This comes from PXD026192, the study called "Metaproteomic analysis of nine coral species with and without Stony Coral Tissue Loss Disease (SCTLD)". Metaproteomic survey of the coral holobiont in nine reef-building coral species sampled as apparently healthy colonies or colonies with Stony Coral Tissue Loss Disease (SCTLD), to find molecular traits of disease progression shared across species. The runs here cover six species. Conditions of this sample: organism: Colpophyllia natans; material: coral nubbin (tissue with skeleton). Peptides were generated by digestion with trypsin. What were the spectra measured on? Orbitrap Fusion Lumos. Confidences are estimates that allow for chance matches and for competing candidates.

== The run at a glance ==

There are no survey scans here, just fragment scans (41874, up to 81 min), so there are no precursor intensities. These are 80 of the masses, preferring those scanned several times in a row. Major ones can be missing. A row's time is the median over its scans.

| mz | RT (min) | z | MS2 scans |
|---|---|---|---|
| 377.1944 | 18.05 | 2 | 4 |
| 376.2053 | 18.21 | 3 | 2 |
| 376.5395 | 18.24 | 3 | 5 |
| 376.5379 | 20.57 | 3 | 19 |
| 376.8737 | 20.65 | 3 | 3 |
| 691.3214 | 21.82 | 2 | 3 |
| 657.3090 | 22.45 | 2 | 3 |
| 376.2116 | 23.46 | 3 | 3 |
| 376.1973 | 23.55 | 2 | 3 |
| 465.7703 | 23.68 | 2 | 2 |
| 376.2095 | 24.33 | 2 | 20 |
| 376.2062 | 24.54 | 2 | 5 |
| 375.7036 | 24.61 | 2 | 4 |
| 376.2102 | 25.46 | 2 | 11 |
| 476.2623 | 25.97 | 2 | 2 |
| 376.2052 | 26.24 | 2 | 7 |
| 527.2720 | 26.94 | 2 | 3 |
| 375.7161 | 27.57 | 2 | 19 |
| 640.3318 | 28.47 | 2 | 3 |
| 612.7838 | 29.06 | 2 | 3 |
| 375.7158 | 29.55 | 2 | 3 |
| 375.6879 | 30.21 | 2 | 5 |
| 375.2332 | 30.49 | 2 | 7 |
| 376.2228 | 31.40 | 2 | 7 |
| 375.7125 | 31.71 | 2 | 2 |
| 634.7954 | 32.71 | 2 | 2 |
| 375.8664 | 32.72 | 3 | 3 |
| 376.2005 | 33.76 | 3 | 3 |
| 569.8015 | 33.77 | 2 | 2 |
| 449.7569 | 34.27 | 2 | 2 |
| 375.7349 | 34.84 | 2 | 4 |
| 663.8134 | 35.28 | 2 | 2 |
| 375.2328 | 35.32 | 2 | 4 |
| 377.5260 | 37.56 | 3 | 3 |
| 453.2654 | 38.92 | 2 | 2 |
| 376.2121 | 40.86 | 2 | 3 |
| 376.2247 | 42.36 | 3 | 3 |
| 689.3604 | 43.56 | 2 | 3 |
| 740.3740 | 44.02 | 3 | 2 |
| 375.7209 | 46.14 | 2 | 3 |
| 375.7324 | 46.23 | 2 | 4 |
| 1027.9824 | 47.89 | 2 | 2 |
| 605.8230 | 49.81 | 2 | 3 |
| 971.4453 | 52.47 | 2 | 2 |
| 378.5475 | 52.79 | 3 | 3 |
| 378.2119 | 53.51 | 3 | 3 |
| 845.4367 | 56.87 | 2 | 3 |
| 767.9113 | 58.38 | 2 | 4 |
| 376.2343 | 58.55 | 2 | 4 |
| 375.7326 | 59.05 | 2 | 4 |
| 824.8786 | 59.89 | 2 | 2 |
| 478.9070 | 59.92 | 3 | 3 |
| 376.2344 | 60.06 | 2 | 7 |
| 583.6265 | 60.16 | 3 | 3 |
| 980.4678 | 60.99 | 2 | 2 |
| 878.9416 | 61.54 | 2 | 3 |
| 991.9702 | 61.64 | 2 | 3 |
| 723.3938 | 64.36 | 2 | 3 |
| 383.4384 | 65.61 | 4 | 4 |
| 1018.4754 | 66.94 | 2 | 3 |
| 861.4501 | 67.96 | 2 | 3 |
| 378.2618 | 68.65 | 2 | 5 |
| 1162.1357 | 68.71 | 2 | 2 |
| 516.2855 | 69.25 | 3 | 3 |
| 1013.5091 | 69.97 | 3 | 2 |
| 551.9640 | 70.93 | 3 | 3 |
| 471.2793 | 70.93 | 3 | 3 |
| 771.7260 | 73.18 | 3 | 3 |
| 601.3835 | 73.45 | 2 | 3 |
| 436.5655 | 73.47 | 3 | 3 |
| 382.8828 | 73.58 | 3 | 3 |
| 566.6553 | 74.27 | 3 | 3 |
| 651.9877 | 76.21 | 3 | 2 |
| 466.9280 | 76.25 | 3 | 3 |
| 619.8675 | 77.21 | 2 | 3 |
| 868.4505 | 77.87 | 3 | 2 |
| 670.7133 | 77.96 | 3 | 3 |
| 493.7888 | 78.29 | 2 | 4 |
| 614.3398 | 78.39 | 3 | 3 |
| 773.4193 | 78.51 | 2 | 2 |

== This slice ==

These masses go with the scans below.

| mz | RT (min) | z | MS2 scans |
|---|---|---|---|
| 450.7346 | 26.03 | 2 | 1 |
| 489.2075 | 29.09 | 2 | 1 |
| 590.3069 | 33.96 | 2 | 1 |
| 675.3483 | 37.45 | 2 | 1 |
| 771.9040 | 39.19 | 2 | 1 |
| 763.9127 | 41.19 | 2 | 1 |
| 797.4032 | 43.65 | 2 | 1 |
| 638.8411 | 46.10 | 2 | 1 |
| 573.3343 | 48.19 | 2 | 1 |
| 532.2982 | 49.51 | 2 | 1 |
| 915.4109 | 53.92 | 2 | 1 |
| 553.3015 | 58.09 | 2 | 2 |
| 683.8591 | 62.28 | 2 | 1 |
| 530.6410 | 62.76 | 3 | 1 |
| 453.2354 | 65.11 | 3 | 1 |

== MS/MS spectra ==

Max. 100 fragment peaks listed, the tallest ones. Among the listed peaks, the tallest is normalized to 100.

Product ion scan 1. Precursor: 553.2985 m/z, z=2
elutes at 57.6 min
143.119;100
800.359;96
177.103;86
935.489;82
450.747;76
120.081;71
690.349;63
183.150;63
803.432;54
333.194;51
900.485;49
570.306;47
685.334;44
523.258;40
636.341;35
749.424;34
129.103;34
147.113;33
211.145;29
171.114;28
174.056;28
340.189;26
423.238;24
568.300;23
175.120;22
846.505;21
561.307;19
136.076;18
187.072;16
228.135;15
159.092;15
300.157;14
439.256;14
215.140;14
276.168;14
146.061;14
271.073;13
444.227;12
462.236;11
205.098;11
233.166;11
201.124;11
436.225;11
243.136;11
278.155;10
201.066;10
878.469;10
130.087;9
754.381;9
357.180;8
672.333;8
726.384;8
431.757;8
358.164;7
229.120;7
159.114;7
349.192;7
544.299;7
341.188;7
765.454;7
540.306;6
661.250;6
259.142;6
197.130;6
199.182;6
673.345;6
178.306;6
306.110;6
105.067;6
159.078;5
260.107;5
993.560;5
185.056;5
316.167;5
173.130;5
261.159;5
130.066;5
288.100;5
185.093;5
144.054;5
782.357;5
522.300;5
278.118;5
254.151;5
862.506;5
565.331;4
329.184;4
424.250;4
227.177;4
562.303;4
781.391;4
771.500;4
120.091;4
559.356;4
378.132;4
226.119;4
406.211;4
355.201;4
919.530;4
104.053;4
Call: GIGELISSAMK [0.90]
Fragment assignments: 104.053 -> M immonium; 129.103 -> y1-H2O; 130.087 -> y1-NH3; 143.119 -> a2; 147.113 -> y1; 171.114 -> b2; 228.135 -> b3; 278.155 -> y2; 300.157 -> internal IGE; 329.184 -> a4; 349.192 -> y3; 357.180 -> b4; 436.225 -> y4; 523.258 -> y5; 544.299 -> p-H2O^2; 636.341 -> y6; 749.424 -> y7; 878.469 -> y8; 935.489 -> y9

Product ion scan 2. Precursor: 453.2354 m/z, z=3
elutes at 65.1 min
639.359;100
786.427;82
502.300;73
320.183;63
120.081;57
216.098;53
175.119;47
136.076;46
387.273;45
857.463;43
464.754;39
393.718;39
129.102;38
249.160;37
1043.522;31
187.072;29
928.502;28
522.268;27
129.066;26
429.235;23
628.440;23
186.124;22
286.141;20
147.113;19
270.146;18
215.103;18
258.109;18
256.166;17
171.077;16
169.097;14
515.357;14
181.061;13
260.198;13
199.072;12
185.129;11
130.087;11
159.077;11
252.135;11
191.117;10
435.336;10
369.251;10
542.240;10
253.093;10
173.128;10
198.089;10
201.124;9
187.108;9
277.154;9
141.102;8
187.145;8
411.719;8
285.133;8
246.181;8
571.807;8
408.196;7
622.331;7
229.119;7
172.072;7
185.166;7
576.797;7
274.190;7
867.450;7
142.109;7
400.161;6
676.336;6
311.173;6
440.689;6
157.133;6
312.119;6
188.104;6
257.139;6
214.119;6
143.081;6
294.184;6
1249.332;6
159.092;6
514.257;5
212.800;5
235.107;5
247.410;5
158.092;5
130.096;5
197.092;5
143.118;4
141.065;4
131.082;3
Call: TNVDAAFHN(deam)LVR [0.99]
Fragment assignments: 120.081 -> F immonium; 143.081 -> internal AA; 158.092 -> y1-NH3; 159.077 -> internal DA-CO; 175.119 -> y1; 186.124 -> internal NV-CO; 187.072 -> internal DA; 187.108 -> internal VD-CO; 188.104 -> a2; 198.089 -> b2-H2O; 199.072 -> b2-NH3; 201.124 -> internal N(deam)L-CO; 214.119 -> internal NV; 215.103 -> internal VD; 216.098 -> b2; 229.119 -> internal N(deam)L; 253.093 -> internal HN(deam); 257.139 -> internal FH-CO; 258.109 -> internal DAA; 274.190 -> y2; 285.133 -> internal FH; 286.141 -> internal VDA; 320.183 -> y5^2; 387.273 -> y3; 393.718 -> y6^2; 400.161 -> internal FHN(deam); 429.235 -> y7^2; 464.754 -> y8^2; 502.300 -> y4; 522.268 -> y9^2; 571.807 -> y10^2; 622.331 -> y5-NH3; 639.359 -> y5; 786.427 -> y6; 857.463 -> y7; 928.502 -> y8; 1043.522 -> y9

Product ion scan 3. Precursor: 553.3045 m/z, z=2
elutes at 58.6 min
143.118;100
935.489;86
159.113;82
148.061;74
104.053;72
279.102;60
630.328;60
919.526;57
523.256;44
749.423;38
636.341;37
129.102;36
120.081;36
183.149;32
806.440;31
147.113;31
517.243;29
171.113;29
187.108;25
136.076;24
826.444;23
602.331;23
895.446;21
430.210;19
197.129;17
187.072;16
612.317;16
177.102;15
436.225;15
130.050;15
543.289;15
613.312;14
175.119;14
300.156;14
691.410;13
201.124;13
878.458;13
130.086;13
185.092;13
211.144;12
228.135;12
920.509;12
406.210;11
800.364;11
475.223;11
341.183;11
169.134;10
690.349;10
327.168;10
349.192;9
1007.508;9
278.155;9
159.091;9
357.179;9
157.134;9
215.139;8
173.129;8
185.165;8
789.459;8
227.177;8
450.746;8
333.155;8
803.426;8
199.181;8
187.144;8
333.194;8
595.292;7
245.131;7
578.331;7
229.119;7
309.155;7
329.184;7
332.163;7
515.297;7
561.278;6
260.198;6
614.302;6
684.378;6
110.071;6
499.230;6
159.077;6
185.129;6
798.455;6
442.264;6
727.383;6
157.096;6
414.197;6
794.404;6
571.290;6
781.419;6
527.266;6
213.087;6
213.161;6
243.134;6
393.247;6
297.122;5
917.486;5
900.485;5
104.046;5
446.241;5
Same precursor as scan 1. The peaks in common include scan 1's y2, y3, y4, y5, y6, y7, y8 and y9.
Call: GIGELISSAMK [0.99]
Fragment assignments: 104.053 -> M immonium; 129.102 -> y1-H2O; 130.086 -> y1-NH3; 143.118 -> a2; 147.113 -> y1; 171.113 -> b2; 228.135 -> b3; 278.155 -> y2; 300.156 -> internal IGE; 329.184 -> a4; 332.163 -> y3-NH3; 349.192 -> y3; 357.179 -> b4; 436.225 -> y4; 523.256 -> y5; 636.341 -> y6; 749.423 -> y7; 878.458 -> y8; 917.486 -> y9-H2O; 935.489 -> y9

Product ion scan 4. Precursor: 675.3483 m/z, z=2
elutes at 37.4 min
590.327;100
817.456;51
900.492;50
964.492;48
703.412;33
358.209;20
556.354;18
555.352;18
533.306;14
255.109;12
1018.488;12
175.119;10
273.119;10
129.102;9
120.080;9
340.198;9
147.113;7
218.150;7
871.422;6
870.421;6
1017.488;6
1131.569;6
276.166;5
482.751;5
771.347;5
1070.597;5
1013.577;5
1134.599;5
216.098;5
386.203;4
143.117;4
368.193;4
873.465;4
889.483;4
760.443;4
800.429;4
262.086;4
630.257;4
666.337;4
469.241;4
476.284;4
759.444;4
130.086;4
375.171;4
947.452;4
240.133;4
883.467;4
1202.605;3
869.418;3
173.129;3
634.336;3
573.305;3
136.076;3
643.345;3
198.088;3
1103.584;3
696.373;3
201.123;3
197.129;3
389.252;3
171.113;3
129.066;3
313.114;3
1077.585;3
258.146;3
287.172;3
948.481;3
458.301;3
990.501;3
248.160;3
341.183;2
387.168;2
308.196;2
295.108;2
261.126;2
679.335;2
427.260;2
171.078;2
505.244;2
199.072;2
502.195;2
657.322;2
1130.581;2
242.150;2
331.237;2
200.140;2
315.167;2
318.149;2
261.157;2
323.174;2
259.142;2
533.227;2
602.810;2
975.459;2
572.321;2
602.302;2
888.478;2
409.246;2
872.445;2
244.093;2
Call: SGSGIMNLGGSLTR [0.80]; or another sequence or form [0.20]
Fragment assignments: 175.119 -> y1; 240.133 -> internal SGI-H2O; 258.146 -> internal SGI; 259.142 -> y2-NH3; 276.166 -> y2; 315.167 -> internal GSGI; 389.252 -> y3; 476.284 -> y4; 533.306 -> y5; 572.321 -> y6-H2O; 573.305 -> y6-NH3; 590.327 -> y6; 630.257 -> b7-NH3; 666.337 -> p-H2O^2; 703.412 -> y7; 800.429 -> y8-NH3; 817.456 -> y8

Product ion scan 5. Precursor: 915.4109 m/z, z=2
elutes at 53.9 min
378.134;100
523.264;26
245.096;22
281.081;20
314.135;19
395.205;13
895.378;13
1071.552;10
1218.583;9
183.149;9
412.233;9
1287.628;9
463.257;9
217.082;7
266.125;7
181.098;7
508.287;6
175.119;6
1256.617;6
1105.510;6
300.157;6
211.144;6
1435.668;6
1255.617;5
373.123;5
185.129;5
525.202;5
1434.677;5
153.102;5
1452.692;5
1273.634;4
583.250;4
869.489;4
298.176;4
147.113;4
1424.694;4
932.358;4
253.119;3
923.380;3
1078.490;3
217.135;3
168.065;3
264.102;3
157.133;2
Call: ASVHQPDC(cam)PLLSFPM(ox)D [0.90]
Fragment assignments: 183.149 -> internal PL-CO; 211.144 -> internal PL; 217.082 -> y2-CH4SO; 245.096 -> internal PM(ox); 266.125 -> internal HQ; 281.081 -> y2; 314.135 -> y3-CH4SO; 378.134 -> y3; 395.205 -> b4; 523.264 -> b5; 525.202 -> y4; 895.378 -> b8; 1105.510 -> b10; 1287.628 -> b12-H2O; 1424.694 -> a13; 1434.677 -> b13-H2O; 1435.668 -> b13-NH3; 1452.692 -> b13

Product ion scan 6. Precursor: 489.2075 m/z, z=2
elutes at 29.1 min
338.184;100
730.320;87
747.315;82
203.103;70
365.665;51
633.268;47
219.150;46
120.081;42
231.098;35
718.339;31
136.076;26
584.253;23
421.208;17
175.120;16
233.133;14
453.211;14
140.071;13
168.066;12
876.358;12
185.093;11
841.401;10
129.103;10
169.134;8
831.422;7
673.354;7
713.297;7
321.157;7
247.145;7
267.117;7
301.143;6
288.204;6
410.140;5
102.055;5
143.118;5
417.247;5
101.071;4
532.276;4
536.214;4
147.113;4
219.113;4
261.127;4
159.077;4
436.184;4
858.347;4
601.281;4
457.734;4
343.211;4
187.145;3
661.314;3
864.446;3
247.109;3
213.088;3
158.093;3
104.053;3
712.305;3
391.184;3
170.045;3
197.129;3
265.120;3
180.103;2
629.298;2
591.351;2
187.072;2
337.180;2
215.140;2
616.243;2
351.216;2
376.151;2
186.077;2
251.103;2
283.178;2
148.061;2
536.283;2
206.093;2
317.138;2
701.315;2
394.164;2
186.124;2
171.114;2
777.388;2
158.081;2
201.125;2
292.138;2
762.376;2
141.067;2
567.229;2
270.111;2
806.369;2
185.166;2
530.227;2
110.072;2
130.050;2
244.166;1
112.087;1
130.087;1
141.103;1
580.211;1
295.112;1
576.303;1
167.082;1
Call: TEYMDYR [0.99]
Fragment assignments: 102.055 -> E immonium; 104.053 -> M immonium; 112.087 -> R-NH3 immonium; 136.076 -> Y immonium; 158.093 -> y1-NH3; 175.120 -> y1; 203.103 -> a2; 213.088 -> b2-H2O; 231.098 -> b2; 267.117 -> internal YM-CO; 295.112 -> internal YM; 321.157 -> y2-NH3; 338.184 -> y2; 376.151 -> b3-H2O; 394.164 -> b3; 410.140 -> internal YMD; 436.184 -> y3-NH3; 453.211 -> y3; 567.229 -> y4-NH3; 584.253 -> y4; 747.315 -> y5; 858.347 -> y6-H2O; 876.358 -> y6
Probable co-eluting peptide: M(ox)LGEDELR, 2+, precursor 489.73. Ions: 261.127 -> b2; 288.204 -> y2; 417.247 -> y3; 532.276 -> y4; 661.314 -> y5; 718.339 -> y6; 831.422 -> y7

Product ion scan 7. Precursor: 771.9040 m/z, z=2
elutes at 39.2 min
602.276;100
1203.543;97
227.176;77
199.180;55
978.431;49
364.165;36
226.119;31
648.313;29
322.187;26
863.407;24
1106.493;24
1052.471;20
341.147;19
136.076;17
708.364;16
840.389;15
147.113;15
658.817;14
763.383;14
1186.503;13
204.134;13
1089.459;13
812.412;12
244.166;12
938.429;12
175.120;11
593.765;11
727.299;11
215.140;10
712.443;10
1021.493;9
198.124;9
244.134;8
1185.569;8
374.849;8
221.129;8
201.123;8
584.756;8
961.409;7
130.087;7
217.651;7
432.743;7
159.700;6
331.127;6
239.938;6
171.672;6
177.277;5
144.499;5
Call: LLLPQDSQGNIC(cam)GK [0.99]
Fragment assignments: 130.087 -> y1-NH3; 147.113 -> y1; 198.124 -> internal PQ-CO; 199.180 -> a2; 204.134 -> y2; 226.119 -> internal PQ; 227.176 -> b2; 331.127 -> internal QDS; 341.147 -> internal PQD; 364.165 -> y3; 593.765 -> y11-NH3^2; 602.276 -> y11^2; 648.313 -> y6; 658.817 -> y12^2; 763.383 -> p-NH3^2; 863.407 -> y8; 961.409 -> y9-NH3; 978.431 -> y9; 1089.459 -> y10-NH3; 1106.493 -> y10; 1203.543 -> y11

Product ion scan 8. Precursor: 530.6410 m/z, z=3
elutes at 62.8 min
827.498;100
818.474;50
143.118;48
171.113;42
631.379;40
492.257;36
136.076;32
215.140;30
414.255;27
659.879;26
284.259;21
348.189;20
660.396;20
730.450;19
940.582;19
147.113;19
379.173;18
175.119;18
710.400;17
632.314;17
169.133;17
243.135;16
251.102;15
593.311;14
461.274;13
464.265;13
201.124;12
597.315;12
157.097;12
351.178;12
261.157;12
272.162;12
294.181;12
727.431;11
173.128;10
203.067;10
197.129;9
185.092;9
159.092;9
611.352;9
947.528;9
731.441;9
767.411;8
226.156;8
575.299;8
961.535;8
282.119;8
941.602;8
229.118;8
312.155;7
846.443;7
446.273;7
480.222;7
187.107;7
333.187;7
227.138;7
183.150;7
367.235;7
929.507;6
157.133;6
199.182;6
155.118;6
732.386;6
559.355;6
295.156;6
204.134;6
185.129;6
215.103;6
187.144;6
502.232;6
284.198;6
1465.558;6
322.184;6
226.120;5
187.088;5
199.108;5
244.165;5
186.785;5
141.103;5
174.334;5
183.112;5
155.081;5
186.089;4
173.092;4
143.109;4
Call: GLTPSGHLPVGLLSGGK [0.99]
Fragment assignments: 143.118 -> a2; 147.113 -> y1; 157.097 -> internal VG; 169.133 -> internal PV-CO; 171.113 -> b2; 173.128 -> internal LS-CO; 183.112 -> internal LS-H2O; 185.092 -> internal PS; 187.107 -> y2-NH3; 187.144 -> internal LT-CO; 197.129 -> internal PV; 199.108 -> internal TP; 201.124 -> internal LS; 204.134 -> y2; 215.140 -> internal LT; 244.165 -> a3; 261.157 -> y3; 272.162 -> b3; 282.119 -> internal SGH; 284.198 -> internal GLL; 348.189 -> y4; 367.235 -> internal LPVG; 379.173 -> internal PSGH; 414.255 -> y9^2; 461.274 -> y5; 492.257 -> internal PSGHL; 611.352 -> y13^2; 631.379 -> y7; 632.314 -> b7-H2O; 659.879 -> y14^2; 710.400 -> y15^2; 730.450 -> y8; 827.498 -> y9; 940.582 -> y10

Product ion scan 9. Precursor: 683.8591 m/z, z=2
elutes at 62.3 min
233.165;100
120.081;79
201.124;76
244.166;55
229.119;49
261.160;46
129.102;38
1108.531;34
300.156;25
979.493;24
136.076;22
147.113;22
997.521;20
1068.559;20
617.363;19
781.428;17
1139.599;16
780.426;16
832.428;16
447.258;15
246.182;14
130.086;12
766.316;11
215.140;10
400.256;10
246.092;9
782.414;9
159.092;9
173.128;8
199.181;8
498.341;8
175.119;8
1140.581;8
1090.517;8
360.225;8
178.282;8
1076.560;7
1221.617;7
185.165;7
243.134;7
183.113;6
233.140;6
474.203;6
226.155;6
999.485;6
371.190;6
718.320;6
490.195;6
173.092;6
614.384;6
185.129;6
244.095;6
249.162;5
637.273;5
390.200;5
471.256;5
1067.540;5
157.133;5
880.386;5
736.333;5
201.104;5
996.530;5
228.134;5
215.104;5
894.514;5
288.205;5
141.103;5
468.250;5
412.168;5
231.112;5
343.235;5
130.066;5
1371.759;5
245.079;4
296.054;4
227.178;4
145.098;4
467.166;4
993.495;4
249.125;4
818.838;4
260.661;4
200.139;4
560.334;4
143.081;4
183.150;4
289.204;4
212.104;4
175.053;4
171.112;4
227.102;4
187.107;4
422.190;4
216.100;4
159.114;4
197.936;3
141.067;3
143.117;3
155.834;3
Call: DLAACIYGLSNVK [0.99]
Fragment assignments: 129.102 -> y1-H2O; 130.086 -> y1-NH3; 136.076 -> Y immonium; 147.113 -> y1; 201.124 -> a2; 229.119 -> b2; 246.092 -> internal AAC; 246.182 -> y2; 300.156 -> b3; 360.225 -> y3; 371.190 -> b4; 447.258 -> y4; 474.203 -> b5; 617.363 -> y6; 780.426 -> y7; 979.493 -> y9-NH3

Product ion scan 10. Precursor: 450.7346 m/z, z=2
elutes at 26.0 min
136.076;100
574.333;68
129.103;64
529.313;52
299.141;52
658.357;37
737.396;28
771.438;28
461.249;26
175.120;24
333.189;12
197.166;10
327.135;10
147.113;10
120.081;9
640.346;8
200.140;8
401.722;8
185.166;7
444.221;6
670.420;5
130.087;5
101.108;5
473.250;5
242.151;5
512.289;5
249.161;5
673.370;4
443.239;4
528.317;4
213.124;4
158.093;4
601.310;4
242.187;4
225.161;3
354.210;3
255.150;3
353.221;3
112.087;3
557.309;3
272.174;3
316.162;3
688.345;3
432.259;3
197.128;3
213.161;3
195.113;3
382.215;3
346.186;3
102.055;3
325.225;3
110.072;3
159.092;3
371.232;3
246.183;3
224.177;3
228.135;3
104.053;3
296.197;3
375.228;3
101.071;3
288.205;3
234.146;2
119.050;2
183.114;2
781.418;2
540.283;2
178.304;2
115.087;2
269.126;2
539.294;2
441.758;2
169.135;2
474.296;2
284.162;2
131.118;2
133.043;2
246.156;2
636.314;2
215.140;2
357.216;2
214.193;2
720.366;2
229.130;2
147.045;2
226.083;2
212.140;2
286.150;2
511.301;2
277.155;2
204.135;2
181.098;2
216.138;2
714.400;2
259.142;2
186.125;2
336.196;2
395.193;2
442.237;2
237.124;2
Call: YYIQGTR [0.90]
Fragment assignments: 101.071 -> Q immonium; 112.087 -> R-NH3 immonium; 136.076 -> Y immonium; 158.093 -> y1-NH3; 175.120 -> y1; 242.151 -> internal IQ; 249.161 -> internal YI-CO; 259.142 -> y2-NH3; 277.155 -> internal YI; 299.141 -> a2; 316.162 -> y3-NH3; 327.135 -> b2; 333.189 -> y3; 443.239 -> y4-H2O; 444.221 -> y4-NH3; 461.249 -> y4; 557.309 -> y5-NH3; 574.333 -> y5; 720.366 -> y6-NH3; 737.396 -> y6

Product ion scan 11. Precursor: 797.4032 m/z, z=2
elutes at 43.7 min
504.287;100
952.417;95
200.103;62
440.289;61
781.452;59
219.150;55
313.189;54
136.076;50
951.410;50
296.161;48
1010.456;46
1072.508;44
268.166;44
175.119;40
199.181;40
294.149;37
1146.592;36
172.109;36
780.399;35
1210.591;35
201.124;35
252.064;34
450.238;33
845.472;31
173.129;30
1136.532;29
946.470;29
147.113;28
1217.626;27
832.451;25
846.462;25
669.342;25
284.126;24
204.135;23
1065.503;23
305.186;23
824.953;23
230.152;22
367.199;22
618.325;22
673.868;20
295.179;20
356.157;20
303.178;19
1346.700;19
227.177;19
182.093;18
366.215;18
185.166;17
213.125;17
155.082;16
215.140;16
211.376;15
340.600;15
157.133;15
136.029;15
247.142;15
Call: QALATVNDYNPLM(ox)K [0.99]
Fragment assignments: 136.076 -> Y immonium; 147.113 -> y1; 172.109 -> a2; 182.093 -> b2-H2O; 200.103 -> b2; 230.152 -> y2-CH4SO; 294.149 -> y2; 295.179 -> b3-H2O; 296.161 -> b3-NH3; 313.189 -> b3; 366.215 -> b4-H2O; 367.199 -> b4-NH3; 440.289 -> y4-CH4SO; 504.287 -> y4; 618.325 -> y5; 946.470 -> y8-CH4SO; 1010.456 -> y8; 1072.508 -> b10-H2O; 1210.591 -> y10; 1217.626 -> y11-CH4SO

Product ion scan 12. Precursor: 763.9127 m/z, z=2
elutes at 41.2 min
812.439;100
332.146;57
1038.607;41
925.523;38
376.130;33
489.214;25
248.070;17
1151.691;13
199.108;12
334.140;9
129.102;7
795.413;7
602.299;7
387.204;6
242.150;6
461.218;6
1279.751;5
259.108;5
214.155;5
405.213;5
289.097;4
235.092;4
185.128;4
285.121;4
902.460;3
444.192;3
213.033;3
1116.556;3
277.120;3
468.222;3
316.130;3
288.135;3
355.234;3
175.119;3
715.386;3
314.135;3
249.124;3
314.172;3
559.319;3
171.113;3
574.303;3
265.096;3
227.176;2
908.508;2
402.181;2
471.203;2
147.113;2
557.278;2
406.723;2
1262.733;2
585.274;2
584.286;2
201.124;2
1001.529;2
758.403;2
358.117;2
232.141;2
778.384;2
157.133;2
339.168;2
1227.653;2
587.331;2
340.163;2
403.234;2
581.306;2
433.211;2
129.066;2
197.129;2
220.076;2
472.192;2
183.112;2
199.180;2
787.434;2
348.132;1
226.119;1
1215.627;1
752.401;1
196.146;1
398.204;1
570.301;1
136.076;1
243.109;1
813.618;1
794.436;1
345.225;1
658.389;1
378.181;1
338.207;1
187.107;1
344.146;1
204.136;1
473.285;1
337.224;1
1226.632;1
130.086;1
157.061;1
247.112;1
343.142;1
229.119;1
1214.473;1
Call: unassigned

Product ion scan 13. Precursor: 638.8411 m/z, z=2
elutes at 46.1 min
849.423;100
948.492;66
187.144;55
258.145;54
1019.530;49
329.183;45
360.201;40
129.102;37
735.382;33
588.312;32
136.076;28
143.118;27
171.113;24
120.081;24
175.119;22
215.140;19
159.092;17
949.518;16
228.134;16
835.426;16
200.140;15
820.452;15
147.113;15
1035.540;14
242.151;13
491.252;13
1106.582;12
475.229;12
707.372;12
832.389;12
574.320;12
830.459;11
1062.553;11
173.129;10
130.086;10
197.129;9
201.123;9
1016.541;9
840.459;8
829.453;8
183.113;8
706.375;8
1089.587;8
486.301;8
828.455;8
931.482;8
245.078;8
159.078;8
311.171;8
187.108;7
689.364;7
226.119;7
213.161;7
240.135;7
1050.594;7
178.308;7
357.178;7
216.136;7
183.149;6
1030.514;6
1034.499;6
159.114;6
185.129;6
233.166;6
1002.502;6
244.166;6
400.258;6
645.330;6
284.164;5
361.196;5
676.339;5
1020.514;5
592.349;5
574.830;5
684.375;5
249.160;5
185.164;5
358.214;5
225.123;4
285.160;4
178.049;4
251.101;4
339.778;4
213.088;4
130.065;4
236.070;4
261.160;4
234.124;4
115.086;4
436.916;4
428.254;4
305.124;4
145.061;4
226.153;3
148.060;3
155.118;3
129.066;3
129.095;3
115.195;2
Call: SGIAVNFIDGQR [0.99]
Fragment assignments: 120.081 -> F immonium; 145.061 -> b2; 175.119 -> y1; 185.129 -> internal IA; 233.166 -> internal FI-CO; 240.135 -> b3-H2O; 258.145 -> b3; 261.160 -> internal FI; 311.171 -> b4-H2O; 329.183 -> b4; 360.201 -> y3; 400.258 -> a5; 428.254 -> b5; 475.229 -> y4; 588.312 -> y5; 689.364 -> b7; 735.382 -> y6; 832.389 -> y7-NH3; 849.423 -> y7; 948.492 -> y8; 1002.502 -> y9-NH3; 1019.530 -> y9
Probable co-eluting peptide: AVASQLDANFLK, 2+, precursor 638.85. Ions: 147.113 -> y1; 171.113 -> b2; 242.151 -> b3; 592.349 -> y5; 707.372 -> y6; 1106.582 -> y10

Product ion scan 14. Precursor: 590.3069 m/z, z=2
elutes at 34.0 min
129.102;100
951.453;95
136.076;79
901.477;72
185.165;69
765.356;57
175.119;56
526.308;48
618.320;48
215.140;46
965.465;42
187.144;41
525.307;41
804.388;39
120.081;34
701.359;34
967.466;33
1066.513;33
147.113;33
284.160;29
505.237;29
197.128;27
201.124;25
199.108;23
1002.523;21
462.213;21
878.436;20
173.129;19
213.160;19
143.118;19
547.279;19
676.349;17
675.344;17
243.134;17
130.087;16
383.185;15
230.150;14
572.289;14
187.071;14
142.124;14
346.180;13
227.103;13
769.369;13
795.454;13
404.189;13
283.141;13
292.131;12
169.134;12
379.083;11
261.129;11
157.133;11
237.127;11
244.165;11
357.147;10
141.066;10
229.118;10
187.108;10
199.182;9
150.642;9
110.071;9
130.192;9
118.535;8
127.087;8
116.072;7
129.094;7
Call: ITSLM(ox)LTNDR [0.99]
Fragment assignments: 175.119 -> y1; 187.144 -> a2; 197.128 -> b2-H2O; 215.140 -> b2; 284.160 -> b3-H2O; 383.185 -> y6^2; 404.189 -> y3; 505.237 -> y4; 618.320 -> y5; 701.359 -> y6-CH4SO; 765.356 -> y6; 878.436 -> y7; 901.477 -> y8-CH4SO; 965.465 -> y8; 1002.523 -> y9-CH4SO; 1066.513 -> y9

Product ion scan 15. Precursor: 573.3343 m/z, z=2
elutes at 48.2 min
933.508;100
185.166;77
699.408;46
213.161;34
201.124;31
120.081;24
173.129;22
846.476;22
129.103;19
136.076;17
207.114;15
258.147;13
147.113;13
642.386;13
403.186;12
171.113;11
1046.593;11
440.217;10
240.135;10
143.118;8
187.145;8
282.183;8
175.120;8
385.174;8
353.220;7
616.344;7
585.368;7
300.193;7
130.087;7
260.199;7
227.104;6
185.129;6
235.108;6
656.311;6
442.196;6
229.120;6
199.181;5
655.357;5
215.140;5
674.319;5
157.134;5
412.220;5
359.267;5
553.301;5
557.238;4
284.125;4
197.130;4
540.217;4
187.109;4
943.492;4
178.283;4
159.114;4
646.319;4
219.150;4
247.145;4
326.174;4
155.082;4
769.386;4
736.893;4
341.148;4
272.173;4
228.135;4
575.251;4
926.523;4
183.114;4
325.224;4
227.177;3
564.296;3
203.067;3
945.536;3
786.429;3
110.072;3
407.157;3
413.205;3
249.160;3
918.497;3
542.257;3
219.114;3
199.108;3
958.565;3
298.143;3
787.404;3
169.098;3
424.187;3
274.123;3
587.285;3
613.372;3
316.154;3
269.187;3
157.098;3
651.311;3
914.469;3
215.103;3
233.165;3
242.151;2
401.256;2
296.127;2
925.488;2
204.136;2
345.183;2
Call: VLSFGGPEVLK [0.99]
Fragment assignments: 120.081 -> F immonium; 129.103 -> y1-H2O; 130.087 -> y1-NH3; 147.113 -> y1; 155.082 -> internal GP; 173.129 -> internal LS-CO; 183.114 -> internal LS-H2O; 185.166 -> a2; 199.108 -> internal PE-CO; 201.124 -> internal LS; 207.114 -> internal SF-CO; 213.161 -> b2; 227.104 -> internal PE; 229.120 -> internal EV; 235.108 -> internal SF; 260.199 -> y2; 282.183 -> b3-H2O; 284.125 -> internal GPE; 300.193 -> b3; 326.174 -> internal PEV; 341.148 -> internal GGPE; 359.267 -> y3; 585.368 -> y5; 642.386 -> y6; 699.408 -> y7; 769.386 -> b8-H2O; 787.404 -> b8; 846.476 -> y8; 933.508 -> y9; 1046.593 -> y10

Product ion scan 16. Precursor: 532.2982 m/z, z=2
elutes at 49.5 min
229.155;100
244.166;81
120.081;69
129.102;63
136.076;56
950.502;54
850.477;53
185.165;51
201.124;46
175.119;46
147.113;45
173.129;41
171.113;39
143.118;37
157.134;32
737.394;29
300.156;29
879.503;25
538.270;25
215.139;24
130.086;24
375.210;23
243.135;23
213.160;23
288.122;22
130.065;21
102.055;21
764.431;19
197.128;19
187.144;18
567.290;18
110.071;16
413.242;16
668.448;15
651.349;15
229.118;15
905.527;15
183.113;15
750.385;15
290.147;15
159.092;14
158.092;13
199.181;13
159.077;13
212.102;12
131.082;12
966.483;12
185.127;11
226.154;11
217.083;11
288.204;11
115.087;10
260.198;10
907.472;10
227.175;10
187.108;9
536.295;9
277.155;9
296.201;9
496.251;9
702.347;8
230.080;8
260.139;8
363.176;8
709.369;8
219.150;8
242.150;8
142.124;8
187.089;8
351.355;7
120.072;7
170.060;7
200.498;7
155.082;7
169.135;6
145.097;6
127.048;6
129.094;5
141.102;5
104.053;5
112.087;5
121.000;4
Call: LGEILYMPK [0.99]
Fragment assignments: 102.055 -> E immonium; 104.053 -> M immonium; 129.102 -> y1-H2O; 130.086 -> y1-NH3; 136.076 -> Y immonium; 143.118 -> a2; 147.113 -> y1; 171.113 -> b2; 226.154 -> y2-H2O; 244.166 -> y2; 300.156 -> b3; 375.210 -> y3; 413.242 -> b4; 538.270 -> y4; 651.349 -> y5; 764.431 -> y6; 950.502 -> y8

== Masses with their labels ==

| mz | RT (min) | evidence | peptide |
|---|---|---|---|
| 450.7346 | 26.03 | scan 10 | YYIQGTR |
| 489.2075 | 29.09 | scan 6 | TEYMDYR |
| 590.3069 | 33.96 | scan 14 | ITSLM(ox)LTNDR |
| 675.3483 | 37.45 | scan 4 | SGSGIMNLGGSLTR (uncertain) |
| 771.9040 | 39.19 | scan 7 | LLLPQDSQGNIC(cam)GK |
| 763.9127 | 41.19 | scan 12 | unassigned |
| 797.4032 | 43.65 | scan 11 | QALATVNDYNPLM(ox)K |
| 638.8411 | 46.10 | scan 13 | SGIAVNFIDGQR |
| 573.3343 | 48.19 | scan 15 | VLSFGGPEVLK |
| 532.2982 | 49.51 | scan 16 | LGEILYMPK |
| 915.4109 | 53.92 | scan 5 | ASVHQPDC(cam)PLLSFPM(ox)D |
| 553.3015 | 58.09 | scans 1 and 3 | GIGELISSAMK |
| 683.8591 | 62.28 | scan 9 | DLAACIYGLSNVK |
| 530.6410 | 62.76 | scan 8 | GLTPSGHLPVGLLSGGK |
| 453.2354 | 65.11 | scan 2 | TNVDAAFHN(deam)LVR |